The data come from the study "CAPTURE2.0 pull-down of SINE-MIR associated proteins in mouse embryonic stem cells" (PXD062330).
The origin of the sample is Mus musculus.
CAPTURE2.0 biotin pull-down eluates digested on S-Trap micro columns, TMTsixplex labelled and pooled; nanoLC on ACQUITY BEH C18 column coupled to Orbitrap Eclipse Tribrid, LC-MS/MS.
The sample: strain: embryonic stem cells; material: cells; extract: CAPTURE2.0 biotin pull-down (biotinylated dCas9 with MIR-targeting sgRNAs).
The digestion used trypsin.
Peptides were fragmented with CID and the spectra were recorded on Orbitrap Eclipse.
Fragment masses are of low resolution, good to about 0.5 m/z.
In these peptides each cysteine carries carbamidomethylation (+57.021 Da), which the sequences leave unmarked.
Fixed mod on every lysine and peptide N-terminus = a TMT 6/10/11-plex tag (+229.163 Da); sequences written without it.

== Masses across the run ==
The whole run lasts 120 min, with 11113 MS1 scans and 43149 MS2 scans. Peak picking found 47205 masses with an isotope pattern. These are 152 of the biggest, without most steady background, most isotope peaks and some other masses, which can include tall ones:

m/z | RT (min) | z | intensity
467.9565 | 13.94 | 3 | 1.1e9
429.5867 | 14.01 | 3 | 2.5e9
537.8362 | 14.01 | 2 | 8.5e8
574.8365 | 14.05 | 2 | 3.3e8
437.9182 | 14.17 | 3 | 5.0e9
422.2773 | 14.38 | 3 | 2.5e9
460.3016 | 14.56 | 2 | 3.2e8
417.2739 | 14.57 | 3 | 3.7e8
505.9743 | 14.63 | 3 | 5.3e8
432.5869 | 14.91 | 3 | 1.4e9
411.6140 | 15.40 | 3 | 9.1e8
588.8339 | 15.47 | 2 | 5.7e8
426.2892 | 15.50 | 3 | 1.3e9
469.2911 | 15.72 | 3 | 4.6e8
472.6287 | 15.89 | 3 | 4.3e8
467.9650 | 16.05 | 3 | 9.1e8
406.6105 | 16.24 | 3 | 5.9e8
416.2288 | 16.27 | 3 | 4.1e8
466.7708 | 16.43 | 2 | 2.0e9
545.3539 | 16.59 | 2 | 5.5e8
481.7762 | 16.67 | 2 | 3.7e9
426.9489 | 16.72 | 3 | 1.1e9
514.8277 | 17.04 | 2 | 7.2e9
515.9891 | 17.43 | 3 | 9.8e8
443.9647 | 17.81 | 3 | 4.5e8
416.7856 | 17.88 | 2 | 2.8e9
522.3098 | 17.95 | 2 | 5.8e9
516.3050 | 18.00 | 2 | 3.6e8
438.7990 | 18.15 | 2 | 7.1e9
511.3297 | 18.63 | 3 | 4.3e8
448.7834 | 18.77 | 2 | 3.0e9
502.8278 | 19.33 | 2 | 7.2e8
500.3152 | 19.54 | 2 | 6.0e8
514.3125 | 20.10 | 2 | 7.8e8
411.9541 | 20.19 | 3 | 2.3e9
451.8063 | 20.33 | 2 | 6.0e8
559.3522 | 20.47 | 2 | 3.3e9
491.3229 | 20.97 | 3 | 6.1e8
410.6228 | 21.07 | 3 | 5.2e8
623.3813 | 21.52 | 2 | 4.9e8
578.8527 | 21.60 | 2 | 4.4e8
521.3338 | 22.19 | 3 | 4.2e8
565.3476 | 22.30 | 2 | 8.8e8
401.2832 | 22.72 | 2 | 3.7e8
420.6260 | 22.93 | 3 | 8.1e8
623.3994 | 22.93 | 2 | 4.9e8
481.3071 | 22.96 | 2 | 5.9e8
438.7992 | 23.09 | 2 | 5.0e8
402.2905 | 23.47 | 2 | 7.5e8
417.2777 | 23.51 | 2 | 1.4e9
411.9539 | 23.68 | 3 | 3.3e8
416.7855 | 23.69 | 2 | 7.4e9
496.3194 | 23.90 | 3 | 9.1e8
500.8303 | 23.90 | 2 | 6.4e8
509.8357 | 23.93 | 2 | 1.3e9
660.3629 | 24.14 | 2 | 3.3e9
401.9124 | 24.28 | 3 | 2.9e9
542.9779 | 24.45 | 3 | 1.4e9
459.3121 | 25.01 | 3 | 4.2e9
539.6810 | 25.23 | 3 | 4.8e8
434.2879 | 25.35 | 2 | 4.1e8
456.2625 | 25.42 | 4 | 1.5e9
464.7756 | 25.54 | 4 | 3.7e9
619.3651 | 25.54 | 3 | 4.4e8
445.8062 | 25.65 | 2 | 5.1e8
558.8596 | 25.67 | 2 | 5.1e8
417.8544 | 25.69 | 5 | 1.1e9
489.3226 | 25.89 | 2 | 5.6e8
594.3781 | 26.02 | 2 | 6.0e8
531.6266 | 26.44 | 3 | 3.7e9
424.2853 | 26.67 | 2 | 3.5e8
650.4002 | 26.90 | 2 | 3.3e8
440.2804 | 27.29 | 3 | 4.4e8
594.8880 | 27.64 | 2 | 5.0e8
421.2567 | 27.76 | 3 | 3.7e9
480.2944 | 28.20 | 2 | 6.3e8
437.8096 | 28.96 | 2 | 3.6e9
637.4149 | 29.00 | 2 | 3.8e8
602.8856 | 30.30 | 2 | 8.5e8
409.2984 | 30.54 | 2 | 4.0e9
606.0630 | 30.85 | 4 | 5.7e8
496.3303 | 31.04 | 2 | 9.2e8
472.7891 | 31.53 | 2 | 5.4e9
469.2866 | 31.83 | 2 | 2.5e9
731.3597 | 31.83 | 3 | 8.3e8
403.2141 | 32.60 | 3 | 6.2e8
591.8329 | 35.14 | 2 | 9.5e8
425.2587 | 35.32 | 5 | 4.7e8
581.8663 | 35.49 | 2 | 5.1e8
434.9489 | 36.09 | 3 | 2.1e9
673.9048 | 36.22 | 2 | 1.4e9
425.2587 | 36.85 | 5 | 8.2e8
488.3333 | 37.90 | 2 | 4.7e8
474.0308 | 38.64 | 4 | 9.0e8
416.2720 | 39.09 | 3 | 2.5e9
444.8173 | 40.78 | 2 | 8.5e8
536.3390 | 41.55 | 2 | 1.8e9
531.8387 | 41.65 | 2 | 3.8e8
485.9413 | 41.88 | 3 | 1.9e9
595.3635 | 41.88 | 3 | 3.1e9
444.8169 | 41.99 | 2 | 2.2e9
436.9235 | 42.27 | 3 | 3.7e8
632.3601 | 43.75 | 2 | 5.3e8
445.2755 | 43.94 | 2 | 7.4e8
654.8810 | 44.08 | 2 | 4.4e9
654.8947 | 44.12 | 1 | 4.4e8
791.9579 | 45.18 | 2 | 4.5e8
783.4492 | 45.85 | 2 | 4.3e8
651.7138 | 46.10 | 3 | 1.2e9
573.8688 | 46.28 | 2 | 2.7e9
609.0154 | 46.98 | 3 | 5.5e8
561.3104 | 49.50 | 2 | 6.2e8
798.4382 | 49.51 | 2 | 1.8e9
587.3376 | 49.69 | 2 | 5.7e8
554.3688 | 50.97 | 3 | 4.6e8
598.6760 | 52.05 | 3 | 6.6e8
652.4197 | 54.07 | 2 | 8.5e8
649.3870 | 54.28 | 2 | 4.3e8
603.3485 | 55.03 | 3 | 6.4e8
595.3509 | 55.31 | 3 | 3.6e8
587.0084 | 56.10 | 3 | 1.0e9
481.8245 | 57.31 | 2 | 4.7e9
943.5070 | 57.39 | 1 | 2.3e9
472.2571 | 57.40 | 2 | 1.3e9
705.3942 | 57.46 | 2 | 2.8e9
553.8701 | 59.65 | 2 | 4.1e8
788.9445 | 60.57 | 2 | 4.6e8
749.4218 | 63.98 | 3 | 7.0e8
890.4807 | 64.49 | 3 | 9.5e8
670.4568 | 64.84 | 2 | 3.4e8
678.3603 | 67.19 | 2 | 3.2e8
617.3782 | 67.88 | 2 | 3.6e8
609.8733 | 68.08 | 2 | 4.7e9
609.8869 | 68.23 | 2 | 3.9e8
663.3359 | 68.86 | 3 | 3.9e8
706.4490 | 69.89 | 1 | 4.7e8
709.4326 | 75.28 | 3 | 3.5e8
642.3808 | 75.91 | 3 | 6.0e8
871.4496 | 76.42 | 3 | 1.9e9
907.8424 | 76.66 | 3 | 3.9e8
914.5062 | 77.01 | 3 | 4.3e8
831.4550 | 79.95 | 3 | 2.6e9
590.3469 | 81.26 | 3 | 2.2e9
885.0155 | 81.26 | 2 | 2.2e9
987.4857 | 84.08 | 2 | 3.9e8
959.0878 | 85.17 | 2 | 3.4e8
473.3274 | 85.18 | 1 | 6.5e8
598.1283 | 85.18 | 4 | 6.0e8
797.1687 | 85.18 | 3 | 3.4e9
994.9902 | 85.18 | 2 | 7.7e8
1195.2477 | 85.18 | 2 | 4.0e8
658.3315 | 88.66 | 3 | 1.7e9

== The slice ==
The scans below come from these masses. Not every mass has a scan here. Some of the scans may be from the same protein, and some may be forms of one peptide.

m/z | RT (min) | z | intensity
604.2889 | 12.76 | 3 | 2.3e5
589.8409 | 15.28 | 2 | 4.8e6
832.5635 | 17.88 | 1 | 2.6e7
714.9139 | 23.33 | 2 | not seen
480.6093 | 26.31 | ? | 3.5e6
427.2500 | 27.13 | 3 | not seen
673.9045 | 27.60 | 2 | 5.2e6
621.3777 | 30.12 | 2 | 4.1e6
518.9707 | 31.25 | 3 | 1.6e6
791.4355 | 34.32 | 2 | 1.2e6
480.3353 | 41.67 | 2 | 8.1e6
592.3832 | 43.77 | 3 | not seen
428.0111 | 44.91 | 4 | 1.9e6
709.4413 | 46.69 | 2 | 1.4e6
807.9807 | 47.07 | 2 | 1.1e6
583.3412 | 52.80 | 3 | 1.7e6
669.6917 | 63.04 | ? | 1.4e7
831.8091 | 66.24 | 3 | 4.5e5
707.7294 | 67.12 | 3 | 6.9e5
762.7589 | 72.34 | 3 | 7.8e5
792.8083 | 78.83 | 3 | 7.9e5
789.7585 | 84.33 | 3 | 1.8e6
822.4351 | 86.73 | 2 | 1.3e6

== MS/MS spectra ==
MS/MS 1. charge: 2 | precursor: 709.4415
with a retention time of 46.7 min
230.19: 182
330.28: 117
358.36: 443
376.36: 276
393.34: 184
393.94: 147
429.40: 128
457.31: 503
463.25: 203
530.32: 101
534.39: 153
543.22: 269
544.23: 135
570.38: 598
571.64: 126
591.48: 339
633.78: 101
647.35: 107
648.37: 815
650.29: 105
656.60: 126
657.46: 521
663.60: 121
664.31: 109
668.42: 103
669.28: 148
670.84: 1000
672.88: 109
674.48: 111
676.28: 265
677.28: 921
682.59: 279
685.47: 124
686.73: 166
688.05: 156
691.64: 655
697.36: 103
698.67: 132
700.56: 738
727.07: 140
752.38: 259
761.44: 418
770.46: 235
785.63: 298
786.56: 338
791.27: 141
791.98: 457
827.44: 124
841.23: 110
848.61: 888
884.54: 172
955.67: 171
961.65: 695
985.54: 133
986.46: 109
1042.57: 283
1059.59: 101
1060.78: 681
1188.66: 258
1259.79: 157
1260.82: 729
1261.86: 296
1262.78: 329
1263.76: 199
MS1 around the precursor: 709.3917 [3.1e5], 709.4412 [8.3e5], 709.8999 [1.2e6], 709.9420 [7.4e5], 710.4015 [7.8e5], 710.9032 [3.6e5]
Proposed sequence: QVLSLGGASK
Confidence: very strong, 99%
Protein: Protein Jumonji (Jarid2, Q62315)
Annotation: 376.36 y1+; 463.25 y2+; 534.39 y3+; 591.48 y4+; 648.37 y5+; 761.44 y6+; 848.61 y7+; 961.65 y8+; 1060.78 y9+; 358.36 b1+; 457.31 b2+; 570.38 b3+; 657.46 b4+; 770.46 b5+; 827.44 b6+; 884.54 b7+; 955.67 b8+; 1042.57 b9+; 330.28 a1+; 429.40 a2+; 700.56 prec-H2O++

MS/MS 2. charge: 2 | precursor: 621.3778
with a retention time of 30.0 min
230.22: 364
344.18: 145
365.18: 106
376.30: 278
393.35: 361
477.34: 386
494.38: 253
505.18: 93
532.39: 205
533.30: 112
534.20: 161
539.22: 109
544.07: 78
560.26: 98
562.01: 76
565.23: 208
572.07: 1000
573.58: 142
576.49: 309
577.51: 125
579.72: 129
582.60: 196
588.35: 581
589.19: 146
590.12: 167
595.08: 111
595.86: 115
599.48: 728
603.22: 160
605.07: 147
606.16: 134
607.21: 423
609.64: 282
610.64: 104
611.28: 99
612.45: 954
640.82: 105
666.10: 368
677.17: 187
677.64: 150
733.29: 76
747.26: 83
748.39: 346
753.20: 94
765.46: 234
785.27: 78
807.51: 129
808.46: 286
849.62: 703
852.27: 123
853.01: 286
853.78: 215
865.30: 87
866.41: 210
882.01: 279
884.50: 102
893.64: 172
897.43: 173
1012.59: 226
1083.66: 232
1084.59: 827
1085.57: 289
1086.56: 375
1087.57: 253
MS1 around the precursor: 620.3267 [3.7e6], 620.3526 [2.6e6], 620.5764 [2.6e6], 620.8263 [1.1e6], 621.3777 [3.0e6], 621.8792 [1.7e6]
Proposed sequence: YTATVTK
Confidence: very strong, 99%
Protein: Protein Jumonji (Jarid2, Q62315) (or a close relative)
Annotation: 376.30 y1+; 477.34 y2+; 576.49 y3+; 677.64 y4+; 748.39 y5+; 849.62 y6+; 393.35 b1+; 494.38 b2+; 565.23 b3+; 765.46 b5+; 866.41 b6+; 365.18 a1+; 612.45 prec-H2O++; 577.51 y3+ 13C

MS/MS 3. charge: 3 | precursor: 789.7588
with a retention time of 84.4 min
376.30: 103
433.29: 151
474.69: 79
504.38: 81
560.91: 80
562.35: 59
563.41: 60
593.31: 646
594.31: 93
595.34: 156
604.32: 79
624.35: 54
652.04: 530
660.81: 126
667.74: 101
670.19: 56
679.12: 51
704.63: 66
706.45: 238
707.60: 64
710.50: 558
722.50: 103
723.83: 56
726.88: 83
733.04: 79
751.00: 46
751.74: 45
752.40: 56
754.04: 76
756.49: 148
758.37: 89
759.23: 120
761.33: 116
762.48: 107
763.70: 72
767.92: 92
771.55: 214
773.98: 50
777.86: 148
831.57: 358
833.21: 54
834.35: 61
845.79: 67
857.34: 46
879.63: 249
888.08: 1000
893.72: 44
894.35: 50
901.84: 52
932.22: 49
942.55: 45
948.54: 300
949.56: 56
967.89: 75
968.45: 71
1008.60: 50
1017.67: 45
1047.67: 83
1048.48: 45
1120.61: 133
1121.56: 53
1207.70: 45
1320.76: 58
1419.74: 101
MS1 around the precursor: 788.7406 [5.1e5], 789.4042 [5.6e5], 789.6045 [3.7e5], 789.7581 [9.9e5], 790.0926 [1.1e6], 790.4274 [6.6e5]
Proposed sequence: YDEEQIISLVNQICGK
Confidence: very strong, 99%
Protein: Protein Jumonji (Jarid2, Q62315)
Annotation: 376.30 y1+; 433.29 y2+; 593.31 y3+; 706.45 y4+; 834.35 y5+; 948.54 y6+; 1047.67 y7+; 624.35 y9++; 894.35 b5+; 504.38 b6++; 1120.61 b7+; 1207.70 b8+; 604.32 b8++; 1320.76 b9+; 660.81 b9++; 1419.74 b10+; 710.50 b10++; 831.57 b12++; 888.08 b13++; 595.34 b8-H2O++; 652.04 b9-H2O++; 758.37 b11-H2O++; 594.31 y3+ 13C; 707.60 y4+ 13C; 949.56 y6+ 13C; 1048.48 y7+ 13C; 1121.56 b7+ 13C

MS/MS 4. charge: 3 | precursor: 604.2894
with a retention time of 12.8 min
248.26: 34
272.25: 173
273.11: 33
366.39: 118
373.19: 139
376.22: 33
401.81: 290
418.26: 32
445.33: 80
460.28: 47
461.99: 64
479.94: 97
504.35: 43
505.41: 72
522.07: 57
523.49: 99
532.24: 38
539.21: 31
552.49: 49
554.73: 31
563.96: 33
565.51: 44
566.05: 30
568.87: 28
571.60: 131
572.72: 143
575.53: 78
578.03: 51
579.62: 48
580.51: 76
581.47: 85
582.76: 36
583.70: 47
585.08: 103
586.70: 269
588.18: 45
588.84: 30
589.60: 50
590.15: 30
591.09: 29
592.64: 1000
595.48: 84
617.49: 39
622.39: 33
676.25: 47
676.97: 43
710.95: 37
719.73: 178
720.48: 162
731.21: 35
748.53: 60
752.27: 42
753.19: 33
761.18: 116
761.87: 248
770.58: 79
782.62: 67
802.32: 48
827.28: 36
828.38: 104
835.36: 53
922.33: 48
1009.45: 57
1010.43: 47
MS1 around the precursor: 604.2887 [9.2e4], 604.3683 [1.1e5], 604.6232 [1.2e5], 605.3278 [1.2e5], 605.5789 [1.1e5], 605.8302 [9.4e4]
Proposed sequence: ATTNNASSSCQSTPR
Confidence: very strong, 99%
Protein: Protein Jumonji (Jarid2, Q62315)
Annotation: 272.25 y2+; 373.19 y3+; 460.28 y4+; 588.18 y5+; 835.36 y7+; 418.26 y7++; 922.33 y8+; 1009.45 y9+; 505.41 y9++; 366.39 b5++; 802.32 b6+; 401.81 b6++; 719.73 b12++; 479.94 b8-H2O++; 523.49 b9-H2O++

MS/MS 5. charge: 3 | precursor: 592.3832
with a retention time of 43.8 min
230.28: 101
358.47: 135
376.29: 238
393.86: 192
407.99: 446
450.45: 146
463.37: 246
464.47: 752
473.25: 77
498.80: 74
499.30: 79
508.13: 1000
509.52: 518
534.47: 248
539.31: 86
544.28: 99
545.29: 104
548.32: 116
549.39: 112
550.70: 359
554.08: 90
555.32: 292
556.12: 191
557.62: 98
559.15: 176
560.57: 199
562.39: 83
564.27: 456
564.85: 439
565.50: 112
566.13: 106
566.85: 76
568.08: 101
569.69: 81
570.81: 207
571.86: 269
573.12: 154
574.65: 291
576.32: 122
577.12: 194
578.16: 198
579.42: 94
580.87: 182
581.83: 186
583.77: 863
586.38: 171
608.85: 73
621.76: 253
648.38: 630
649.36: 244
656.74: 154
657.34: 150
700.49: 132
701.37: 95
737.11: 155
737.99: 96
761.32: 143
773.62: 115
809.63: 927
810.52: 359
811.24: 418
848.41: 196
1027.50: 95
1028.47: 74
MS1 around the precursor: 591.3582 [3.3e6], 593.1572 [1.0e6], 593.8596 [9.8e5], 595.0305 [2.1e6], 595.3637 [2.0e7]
Relative to scan 1, this peptide measures about 357.26 Da heavier. The peaks in common include that scan's y1+, y2+, y3+ and y5+.
Proposed sequence: KQVLSLGGASK
Confidence: very strong, 99%
Protein: Protein Jumonji (Jarid2, Q62315)
Annotation: 376.29 y1+; 463.37 y2+; 534.47 y3+; 648.38 y5+; 358.47 b2++; 407.99 b3++; 464.47 b4++; 508.13 b5++; 564.27 b6++; 621.76 b8++; 700.49 b10++; 473.25 y8-NH3++; 498.80 b5-H2O++; 649.36 y5+ 13C

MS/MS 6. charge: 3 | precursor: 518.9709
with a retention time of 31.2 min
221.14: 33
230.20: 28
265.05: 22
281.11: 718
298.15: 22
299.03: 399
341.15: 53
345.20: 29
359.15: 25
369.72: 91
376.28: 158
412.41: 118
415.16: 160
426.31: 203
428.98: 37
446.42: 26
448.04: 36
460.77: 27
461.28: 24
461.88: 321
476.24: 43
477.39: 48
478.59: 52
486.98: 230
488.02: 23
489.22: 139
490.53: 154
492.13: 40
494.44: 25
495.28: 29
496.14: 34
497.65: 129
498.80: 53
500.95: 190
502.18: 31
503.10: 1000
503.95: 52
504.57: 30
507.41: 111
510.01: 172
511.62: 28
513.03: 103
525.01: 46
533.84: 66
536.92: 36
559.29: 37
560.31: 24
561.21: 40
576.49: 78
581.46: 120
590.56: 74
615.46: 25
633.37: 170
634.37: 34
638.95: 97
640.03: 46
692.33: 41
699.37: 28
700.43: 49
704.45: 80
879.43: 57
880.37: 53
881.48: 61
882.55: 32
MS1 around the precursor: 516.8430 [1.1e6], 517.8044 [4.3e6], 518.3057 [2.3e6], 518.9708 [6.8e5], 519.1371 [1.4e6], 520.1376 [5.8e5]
Proposed sequence: QHGEGLAGSLK
Confidence: very strong, 99%
Protein: Protein Jumonji (Jarid2, Q62315)
Annotation: 376.28 y1+; 489.22 y2+; 576.49 y3+; 633.37 y4+; 704.45 y5+; 495.28 b2+; 369.72 b5++; 426.31 b6++; 461.88 b7++; 490.53 b8++; 533.84 b9++; 581.46 b10-H2O++; 513.03 prec-H2O+++; 634.37 y4+ 13C

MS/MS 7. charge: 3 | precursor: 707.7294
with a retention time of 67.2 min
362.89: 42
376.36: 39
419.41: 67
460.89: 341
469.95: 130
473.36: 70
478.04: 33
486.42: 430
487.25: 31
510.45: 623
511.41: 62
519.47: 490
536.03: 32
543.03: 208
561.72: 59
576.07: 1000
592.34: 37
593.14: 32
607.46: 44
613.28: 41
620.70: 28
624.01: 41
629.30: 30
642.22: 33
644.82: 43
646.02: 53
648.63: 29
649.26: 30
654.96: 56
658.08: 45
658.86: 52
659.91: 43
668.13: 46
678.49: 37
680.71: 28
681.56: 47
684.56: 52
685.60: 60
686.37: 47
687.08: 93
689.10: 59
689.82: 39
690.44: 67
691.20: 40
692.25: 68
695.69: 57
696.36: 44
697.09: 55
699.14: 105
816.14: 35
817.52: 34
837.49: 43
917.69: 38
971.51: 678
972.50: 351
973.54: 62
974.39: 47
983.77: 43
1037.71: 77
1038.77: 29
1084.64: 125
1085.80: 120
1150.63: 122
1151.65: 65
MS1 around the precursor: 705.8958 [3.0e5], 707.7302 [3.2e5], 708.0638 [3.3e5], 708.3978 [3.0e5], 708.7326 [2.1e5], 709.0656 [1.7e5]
Proposed sequence: HGWNLTVLPNNTGSILR
Confidence: very strong, 99%
Protein: Protein Jumonji (Jarid2, Q62315)
Annotation: 971.51 y9+; 486.42 y9++; 1084.64 y10+; 543.03 y10++; 699.14 y13++; 837.49 b5+; 469.95 b6++; 1037.71 b7+; 519.47 b7++; 1150.63 b8+; 576.07 b8++; 681.56 b10++; 817.52 b13++; 917.69 b15++; 972.50 y9+ 13C; 1038.77 b7+ 13C; 1151.65 b8+ 13C

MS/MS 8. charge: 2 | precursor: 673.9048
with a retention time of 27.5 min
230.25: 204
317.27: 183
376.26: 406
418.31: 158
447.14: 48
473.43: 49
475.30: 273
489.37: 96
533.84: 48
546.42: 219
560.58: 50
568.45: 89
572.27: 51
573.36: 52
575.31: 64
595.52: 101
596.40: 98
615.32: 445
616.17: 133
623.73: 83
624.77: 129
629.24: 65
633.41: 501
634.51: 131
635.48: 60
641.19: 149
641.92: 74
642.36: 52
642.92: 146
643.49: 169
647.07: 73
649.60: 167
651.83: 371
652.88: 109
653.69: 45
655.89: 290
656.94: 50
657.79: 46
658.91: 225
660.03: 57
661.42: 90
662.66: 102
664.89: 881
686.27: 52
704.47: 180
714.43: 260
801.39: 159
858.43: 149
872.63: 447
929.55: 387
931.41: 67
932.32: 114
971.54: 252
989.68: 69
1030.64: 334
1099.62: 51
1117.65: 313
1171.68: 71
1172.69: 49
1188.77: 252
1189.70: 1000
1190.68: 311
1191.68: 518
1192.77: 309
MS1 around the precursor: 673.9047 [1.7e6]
Proposed sequence: STGPAASGLK
Confidence: very strong, 99%
Protein: Protein Jumonji (Jarid2, Q62315)
Annotation: 376.26 y1+; 489.37 y2+; 546.42 y3+; 633.41 y4+; 704.47 y5+; 872.63 y7+; 929.55 y8+; 1030.64 y9+; 317.27 b1+; 418.31 b2+; 475.30 b3+; 572.27 b4+; 643.49 b5+; 714.43 b6+; 801.39 b7+; 858.43 b8+; 971.54 b9+; 664.89 prec-H2O++; 634.51 y4+ 13C

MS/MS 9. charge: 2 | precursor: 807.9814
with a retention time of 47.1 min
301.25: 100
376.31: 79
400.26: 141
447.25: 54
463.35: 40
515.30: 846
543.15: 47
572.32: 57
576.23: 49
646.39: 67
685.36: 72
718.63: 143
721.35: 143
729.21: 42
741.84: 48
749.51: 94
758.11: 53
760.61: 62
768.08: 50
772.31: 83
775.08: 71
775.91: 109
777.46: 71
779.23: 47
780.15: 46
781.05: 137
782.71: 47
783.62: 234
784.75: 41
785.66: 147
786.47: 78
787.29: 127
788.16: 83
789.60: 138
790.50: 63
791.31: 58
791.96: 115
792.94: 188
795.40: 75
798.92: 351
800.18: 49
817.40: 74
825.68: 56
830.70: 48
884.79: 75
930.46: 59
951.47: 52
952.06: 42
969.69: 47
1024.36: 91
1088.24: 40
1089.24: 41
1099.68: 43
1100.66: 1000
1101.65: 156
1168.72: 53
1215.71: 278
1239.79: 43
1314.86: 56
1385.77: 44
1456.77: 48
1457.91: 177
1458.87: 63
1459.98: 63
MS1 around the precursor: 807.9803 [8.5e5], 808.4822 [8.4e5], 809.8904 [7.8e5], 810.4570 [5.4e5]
Proposed sequence: AVN[Deamidated]GLLGNAQAK
Confidence: very strong, 99%
Protein: Protein Jumonji (Jarid2, Q62315)
Annotation: 376.31 y1+; 447.25 y2+; 646.39 y4+; 760.61 y5+; 817.40 y6+; 1100.66 y9+; 1215.71 y10+; 1314.86 y11+; 301.25 b1+; 400.26 b2+; 515.30 b3+; 572.32 b4+; 685.36 b5+; 969.69 b8+; 1168.72 b10+; 1239.79 b11+; 951.47 b8-H2O+; 798.92 prec-H2O++; 1101.65 y9+ 13C

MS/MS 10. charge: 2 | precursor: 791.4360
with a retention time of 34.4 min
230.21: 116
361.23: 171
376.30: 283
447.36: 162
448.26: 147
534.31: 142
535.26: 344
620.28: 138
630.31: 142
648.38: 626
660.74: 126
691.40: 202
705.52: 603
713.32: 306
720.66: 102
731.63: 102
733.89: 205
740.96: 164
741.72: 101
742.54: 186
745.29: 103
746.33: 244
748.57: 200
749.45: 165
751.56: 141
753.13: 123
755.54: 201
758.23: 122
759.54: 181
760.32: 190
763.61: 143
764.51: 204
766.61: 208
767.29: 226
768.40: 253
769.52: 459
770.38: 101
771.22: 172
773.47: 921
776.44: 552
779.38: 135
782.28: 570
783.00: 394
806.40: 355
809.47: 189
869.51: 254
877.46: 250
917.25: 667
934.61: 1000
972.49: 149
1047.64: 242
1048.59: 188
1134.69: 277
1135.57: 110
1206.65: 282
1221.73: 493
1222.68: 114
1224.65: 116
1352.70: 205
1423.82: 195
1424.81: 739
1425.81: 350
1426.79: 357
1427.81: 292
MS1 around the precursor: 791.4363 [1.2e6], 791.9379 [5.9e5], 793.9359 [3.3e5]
Proposed sequence: MSSLGAGTNSAK
Confidence: very strong, 99%
Protein: Protein Jumonji (Jarid2, Q62315)
Annotation: 376.30 y1+; 447.36 y2+; 534.31 y3+; 749.45 y5+; 806.40 y6+; 877.46 y7+; 934.61 y8+; 1047.64 y9+; 1134.69 y10+; 1221.73 y11+; 361.23 b1+; 448.26 b2+; 535.26 b3+; 705.52 b5+; 776.44 b6+; 1206.65 b11+; 630.31 b4-H2O+ or y4-H2O+; 648.38 y4+ or b4+; 782.28 prec-H2O++; 1222.68 y11+ 13C

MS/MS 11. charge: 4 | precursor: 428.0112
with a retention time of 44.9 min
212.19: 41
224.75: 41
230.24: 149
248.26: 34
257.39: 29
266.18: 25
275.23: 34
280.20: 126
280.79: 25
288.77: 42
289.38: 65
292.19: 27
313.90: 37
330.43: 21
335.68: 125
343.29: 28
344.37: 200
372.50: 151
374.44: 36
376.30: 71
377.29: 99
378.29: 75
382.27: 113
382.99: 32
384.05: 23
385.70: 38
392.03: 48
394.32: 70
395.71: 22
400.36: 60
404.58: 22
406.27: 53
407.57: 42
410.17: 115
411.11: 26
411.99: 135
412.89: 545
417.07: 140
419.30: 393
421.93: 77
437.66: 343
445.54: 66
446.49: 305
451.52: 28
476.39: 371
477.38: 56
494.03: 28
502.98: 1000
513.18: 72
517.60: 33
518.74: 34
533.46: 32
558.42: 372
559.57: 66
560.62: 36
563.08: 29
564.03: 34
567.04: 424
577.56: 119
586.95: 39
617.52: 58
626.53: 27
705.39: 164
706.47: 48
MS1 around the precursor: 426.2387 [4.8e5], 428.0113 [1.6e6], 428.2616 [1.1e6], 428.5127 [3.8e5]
Proposed sequence: FVTQIQHIHK
Confidence: very strong, 99%
Protein: Protein Jumonji (Jarid2, Q62315)
Annotation: 376.30 y1+; 626.53 y3+; 382.27 y4++; 446.49 y5++; 502.98 y6++; 335.68 y6+++; 567.04 y7++; 411.99 y8+++; 377.29 b1+; 476.39 b2+; 577.56 b3+; 705.39 b4+; 410.17 b5++; 477.38 b2+ 13C; 706.47 b4+ 13C

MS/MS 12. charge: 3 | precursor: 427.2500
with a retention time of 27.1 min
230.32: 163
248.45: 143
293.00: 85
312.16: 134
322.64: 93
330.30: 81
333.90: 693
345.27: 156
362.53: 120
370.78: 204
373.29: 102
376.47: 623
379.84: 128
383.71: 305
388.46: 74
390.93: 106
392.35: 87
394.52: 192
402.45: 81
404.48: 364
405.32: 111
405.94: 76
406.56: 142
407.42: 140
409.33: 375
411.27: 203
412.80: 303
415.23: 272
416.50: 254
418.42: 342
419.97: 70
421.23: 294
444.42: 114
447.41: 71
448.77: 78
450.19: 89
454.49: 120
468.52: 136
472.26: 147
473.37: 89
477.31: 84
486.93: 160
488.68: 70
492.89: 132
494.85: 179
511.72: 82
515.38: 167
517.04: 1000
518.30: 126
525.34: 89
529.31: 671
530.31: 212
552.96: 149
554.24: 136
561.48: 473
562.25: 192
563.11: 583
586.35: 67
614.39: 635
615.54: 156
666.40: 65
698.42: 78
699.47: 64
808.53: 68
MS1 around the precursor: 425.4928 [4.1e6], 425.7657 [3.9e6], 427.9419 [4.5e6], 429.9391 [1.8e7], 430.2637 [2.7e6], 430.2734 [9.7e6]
Proposed sequence: N[Deamidated]GLVHGVTPR
Confidence: strong, 95%
Protein: Protein Jumonji (Jarid2, Q62315)
Annotation: 373.29 y3+; 472.26 y4+; 529.31 y5+; 666.40 y6+; 333.90 y6++; 383.71 y7++; 468.52 y9++; 345.27 b1+; 402.45 b2+; 515.38 b3+; 614.39 b4+; 376.47 b5++; 808.53 b6+; 454.49 b7++; 586.35 a4+; 530.31 y5+ 13C; 615.54 b4+ 13C

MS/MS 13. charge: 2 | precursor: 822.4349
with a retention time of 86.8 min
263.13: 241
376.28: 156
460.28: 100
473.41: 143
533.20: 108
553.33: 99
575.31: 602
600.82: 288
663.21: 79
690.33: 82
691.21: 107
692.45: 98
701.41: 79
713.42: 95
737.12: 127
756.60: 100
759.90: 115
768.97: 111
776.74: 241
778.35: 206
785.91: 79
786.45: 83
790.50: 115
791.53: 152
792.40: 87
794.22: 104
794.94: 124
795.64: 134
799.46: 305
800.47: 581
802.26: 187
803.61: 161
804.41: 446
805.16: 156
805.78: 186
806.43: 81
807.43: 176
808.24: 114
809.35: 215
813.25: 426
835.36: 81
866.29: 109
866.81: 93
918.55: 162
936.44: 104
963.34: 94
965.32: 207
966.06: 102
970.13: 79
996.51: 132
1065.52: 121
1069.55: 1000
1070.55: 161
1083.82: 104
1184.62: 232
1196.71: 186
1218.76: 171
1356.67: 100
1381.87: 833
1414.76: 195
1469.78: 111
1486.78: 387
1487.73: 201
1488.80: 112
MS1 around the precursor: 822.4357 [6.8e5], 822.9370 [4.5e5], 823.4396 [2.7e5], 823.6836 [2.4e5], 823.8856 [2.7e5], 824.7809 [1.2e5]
Proposed sequence: TEDFLTFLCLR
Confidence: very strong, 99%
Protein: Protein Jumonji (Jarid2, Q62315)
Annotation: 809.35 y6+; 1069.55 y8+; 1184.62 y9+; 460.28 b2+; 575.31 b3+; 835.36 b5+; 936.44 b6+; 1196.71 b8+; 1356.67 b9+; 1469.78 b10+; 918.55 b6-H2O+; 1065.52 b7-H2O+; 807.43 a5+; 813.25 prec-H2O++; 1070.55 y8+ 13C

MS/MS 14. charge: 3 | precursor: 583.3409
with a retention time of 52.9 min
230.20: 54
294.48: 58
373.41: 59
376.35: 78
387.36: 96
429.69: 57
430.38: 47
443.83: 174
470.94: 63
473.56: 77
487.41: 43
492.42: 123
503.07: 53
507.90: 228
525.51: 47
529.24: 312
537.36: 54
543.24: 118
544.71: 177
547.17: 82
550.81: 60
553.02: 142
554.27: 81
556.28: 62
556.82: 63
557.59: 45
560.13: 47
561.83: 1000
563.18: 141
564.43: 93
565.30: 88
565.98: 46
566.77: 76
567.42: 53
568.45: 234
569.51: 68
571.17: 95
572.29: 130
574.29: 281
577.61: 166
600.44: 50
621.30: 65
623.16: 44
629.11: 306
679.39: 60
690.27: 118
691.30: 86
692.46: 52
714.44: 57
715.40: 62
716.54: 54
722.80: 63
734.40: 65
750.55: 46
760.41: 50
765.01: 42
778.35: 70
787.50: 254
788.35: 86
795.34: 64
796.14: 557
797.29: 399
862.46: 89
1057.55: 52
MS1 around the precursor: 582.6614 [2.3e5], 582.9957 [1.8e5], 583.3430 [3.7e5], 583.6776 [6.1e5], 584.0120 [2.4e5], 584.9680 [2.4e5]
Proposed sequence: KWLQLETSER
Confidence: very strong, 99%
Protein: Protein Jumonji (Jarid2, Q62315)
Annotation: 492.42 y4+; 621.30 y5+; 734.40 y6+; 862.46 y7+; 387.36 b2++; 443.83 b3++; 507.90 b4++; 564.43 b5++; 629.11 b6++; 679.39 b7++; 787.50 b9++; 572.29 y9-H2O++; 577.61 prec-H2O+++

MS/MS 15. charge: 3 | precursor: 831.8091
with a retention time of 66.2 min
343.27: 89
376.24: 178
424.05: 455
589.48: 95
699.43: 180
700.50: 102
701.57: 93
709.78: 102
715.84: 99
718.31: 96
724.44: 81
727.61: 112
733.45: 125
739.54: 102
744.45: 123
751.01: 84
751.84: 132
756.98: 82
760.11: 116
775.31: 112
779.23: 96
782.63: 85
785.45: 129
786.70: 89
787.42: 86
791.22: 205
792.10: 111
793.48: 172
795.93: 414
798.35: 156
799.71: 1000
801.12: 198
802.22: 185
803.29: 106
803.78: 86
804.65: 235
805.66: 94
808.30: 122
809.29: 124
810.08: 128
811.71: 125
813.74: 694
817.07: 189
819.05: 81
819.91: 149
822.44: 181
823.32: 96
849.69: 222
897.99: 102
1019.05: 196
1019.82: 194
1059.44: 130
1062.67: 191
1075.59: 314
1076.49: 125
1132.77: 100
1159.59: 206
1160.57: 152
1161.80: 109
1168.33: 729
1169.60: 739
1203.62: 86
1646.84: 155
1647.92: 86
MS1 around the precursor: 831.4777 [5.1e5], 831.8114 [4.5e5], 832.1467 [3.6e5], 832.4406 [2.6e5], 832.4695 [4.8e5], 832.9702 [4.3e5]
Proposed sequence: LINEMGGMQQVTDLKK isolated at M+1
Confidence: very strong, 98%
Protein: Protein Jumonji (Jarid2, Q62315)
Annotation: 376.24 y1+; 733.45 y2+; 424.05 y3++; 1062.67 y5+; 1161.80 y6+; 709.78 y8++; 775.31 y9++; 803.78 y10++; 897.99 y12++; 1019.05 y14++; 343.27 b1+; 699.43 b4+; 1203.62 b9+; 715.84 b11++; 1646.84 b13+; 1075.59 b8+ or y15++; 700.50 b4+ 13C; 1647.92 b13+ 13C

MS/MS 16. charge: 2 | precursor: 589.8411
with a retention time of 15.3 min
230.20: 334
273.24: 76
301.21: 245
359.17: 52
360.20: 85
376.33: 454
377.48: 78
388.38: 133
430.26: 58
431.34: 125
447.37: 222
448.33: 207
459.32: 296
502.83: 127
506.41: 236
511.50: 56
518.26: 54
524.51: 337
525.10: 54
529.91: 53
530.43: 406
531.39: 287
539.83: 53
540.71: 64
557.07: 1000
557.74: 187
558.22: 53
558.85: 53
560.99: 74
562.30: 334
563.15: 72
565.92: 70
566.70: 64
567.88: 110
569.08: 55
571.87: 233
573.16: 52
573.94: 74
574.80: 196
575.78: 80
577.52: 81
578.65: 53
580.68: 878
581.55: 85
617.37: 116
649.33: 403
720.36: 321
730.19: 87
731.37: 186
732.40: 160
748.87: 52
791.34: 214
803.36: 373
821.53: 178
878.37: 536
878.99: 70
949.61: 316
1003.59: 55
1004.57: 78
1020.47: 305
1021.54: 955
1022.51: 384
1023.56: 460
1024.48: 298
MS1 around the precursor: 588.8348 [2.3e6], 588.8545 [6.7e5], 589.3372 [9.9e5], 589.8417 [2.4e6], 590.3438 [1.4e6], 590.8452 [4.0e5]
Proposed sequence: ASAASGEK
Confidence: very strong, 99%
Protein: Protein Jumonji (Jarid2, Q62315)
Annotation: 376.33 y1+; 562.30 y3+; 649.33 y4+; 720.36 y5+; 791.34 y6+; 878.37 y7+; 301.21 b1+; 388.38 b2+; 459.32 b3+; 530.43 b4+; 617.37 b5+; 803.36 b7+; 359.17 y1-NH3+; 273.24 a1+; 360.20 a2+; 431.34 a3+; 580.68 prec-H2O++; 377.48 y1+ 13C; 563.15 y3+ 13C

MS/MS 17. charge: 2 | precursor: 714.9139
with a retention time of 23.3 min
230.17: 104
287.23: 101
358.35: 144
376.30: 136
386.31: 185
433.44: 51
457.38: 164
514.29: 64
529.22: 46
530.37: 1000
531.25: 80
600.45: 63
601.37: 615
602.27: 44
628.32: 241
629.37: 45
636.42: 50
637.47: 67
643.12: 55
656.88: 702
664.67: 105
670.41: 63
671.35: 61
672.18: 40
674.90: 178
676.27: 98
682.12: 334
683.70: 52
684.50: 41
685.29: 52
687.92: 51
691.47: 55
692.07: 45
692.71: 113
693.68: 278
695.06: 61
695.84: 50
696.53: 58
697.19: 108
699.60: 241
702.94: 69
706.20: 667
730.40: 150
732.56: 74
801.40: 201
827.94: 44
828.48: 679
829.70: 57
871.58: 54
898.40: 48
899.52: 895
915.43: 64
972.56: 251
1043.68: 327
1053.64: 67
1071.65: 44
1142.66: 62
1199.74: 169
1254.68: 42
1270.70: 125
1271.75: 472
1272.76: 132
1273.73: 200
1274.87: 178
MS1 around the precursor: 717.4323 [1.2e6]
Proposed sequence: GVAGNAEAPGK
Confidence: very strong, 99%
Protein: Protein Jumonji (Jarid2, Q62315)
Annotation: 376.30 y1+; 433.44 y2+; 530.37 y3+; 601.37 y4+; 730.40 y5+; 801.40 y6+; 915.43 y7+; 972.56 y8+; 1043.68 y9+; 1142.66 y10+; 287.23 b1+; 386.31 b2+; 457.38 b3+; 514.29 b4+; 628.32 b5+; 828.48 b7+; 899.52 b8+; 1053.64 b10+; 600.45 a5+; 871.58 a8+; 358.35 a2+ or y1-H2O+; 706.20 prec-H2O++; 531.25 y3+ 13C; 602.27 y4+ 13C; 629.37 b5+ 13C

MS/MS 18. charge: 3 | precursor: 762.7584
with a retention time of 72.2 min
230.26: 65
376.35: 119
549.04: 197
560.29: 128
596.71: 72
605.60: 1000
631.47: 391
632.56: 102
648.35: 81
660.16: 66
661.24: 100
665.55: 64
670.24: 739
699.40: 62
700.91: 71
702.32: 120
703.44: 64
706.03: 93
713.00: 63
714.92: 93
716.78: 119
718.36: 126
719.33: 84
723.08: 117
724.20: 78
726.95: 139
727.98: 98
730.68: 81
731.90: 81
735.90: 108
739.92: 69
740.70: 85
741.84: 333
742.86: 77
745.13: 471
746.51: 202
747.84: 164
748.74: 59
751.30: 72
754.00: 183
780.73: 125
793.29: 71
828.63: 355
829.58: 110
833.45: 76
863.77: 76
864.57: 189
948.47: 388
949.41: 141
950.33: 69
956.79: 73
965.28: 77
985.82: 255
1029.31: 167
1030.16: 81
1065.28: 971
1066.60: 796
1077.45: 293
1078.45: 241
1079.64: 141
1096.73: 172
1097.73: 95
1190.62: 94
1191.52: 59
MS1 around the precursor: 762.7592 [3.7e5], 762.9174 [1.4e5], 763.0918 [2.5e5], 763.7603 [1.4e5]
Proposed sequence: SGWAAMDEIPVLRPSAK
Confidence: very strong, 99%
Protein: Protein Jumonji (Jarid2, Q62315)
Annotation: 376.35 y1+; 631.47 y4+; 1096.73 y8+; 549.04 y8++; 605.60 y9++; 670.24 y10++; 793.29 y12++; 985.82 y16++; 560.29 b3+; 702.32 b5+; 833.45 b6+; 948.47 b7+; 1077.45 b8+; 1190.62 b9+; 828.63 y13++ or b13++; 632.56 y4+ 13C; 703.44 b5+ 13C; 949.41 b7+ 13C; 1078.45 b8+ 13C; 1097.73 y8+ 13C; 1191.52 b9+ 13C

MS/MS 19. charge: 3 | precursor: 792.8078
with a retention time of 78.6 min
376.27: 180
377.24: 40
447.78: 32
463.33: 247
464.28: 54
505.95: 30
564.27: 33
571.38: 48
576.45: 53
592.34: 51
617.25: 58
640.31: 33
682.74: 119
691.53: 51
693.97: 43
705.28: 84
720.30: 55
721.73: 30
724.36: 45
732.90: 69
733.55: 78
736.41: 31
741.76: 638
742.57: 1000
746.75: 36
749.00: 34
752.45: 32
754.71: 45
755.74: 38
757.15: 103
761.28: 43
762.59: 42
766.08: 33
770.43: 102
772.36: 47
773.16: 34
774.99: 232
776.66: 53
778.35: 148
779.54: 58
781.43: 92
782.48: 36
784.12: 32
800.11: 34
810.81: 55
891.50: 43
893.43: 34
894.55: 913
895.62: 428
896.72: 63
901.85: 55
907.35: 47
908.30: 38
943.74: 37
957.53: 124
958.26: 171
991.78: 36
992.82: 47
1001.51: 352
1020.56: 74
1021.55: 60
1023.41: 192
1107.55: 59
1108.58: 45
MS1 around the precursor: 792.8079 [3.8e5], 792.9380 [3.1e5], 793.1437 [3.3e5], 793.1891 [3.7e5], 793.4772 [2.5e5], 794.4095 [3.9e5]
Proposed sequence: IVEPLLPPPATQISDLSK
Confidence: very strong, 99%
Protein: Protein Jumonji (Jarid2, Q62315)
Annotation: 376.27 y1+; 463.33 y2+; 576.45 y3+; 691.53 y4+; 778.35 y5+; 891.50 y6+; 741.76 y12++; 571.38 b3+; 781.43 b5+; 894.55 b6+; 957.53 b16++; 1001.51 b17++; 377.24 y1+ 13C; 464.28 y2+ 13C; 779.54 y5+ 13C; 782.48 b5+ 13C; 895.62 b6+ 13C

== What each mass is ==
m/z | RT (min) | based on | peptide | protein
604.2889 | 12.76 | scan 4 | ATTNNASSSCQSTPR | Jarid2
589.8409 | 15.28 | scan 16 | ASAASGEK | Jarid2
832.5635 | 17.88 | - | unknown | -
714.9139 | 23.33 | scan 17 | GVAGNAEAPGK | Jarid2
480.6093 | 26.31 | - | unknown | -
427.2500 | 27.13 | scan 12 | N[Deamidated]GLVHGVTPR | Jarid2
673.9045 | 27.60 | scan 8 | STGPAASGLK | Jarid2
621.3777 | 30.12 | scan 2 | YTATVTK | Jarid2 (or a close relative)
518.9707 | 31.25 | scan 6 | QHGEGLAGSLK | Jarid2
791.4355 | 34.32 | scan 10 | MSSLGAGTNSAK | Jarid2
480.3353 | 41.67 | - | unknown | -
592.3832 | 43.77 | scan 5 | KQVLSLGGASK | Jarid2
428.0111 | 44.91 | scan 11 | FVTQIQHIHK | Jarid2
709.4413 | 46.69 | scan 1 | QVLSLGGASK | Jarid2
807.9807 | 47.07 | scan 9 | AVN[Deamidated]GLLGNAQAK | Jarid2
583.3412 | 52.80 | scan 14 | KWLQLETSER | Jarid2
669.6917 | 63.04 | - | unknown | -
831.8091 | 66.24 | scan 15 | LINEMGGMQQVTDLKK isolated at M+1 | Jarid2
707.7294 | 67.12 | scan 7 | HGWNLTVLPNNTGSILR | Jarid2
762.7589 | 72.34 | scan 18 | SGWAAMDEIPVLRPSAK | Jarid2
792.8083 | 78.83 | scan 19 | IVEPLLPPPATQISDLSK | Jarid2
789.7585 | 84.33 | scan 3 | YDEEQIISLVNQICGK | Jarid2
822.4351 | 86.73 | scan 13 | TEDFLTFLCLR | Jarid2

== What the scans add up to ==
- Scans 1, 2, 3, 4, 5, 6, 7, 8, 9, 10, 11, 12, 13, 14, 15, 16, 17, 18 and 19: 19 peptides of Protein Jumonji (Jarid2, Q62315). These scans cover residues 47-69, 132-149, 154-164, 197-211, 312-323, 338-344, 388-408, 456-466, 468-475, 547-563, 605-614, 659-674, 756-765, 886-902, 1126-1135 and 1182-1197 of its 1234 residues. 1 of the peptides could also come from a close relative.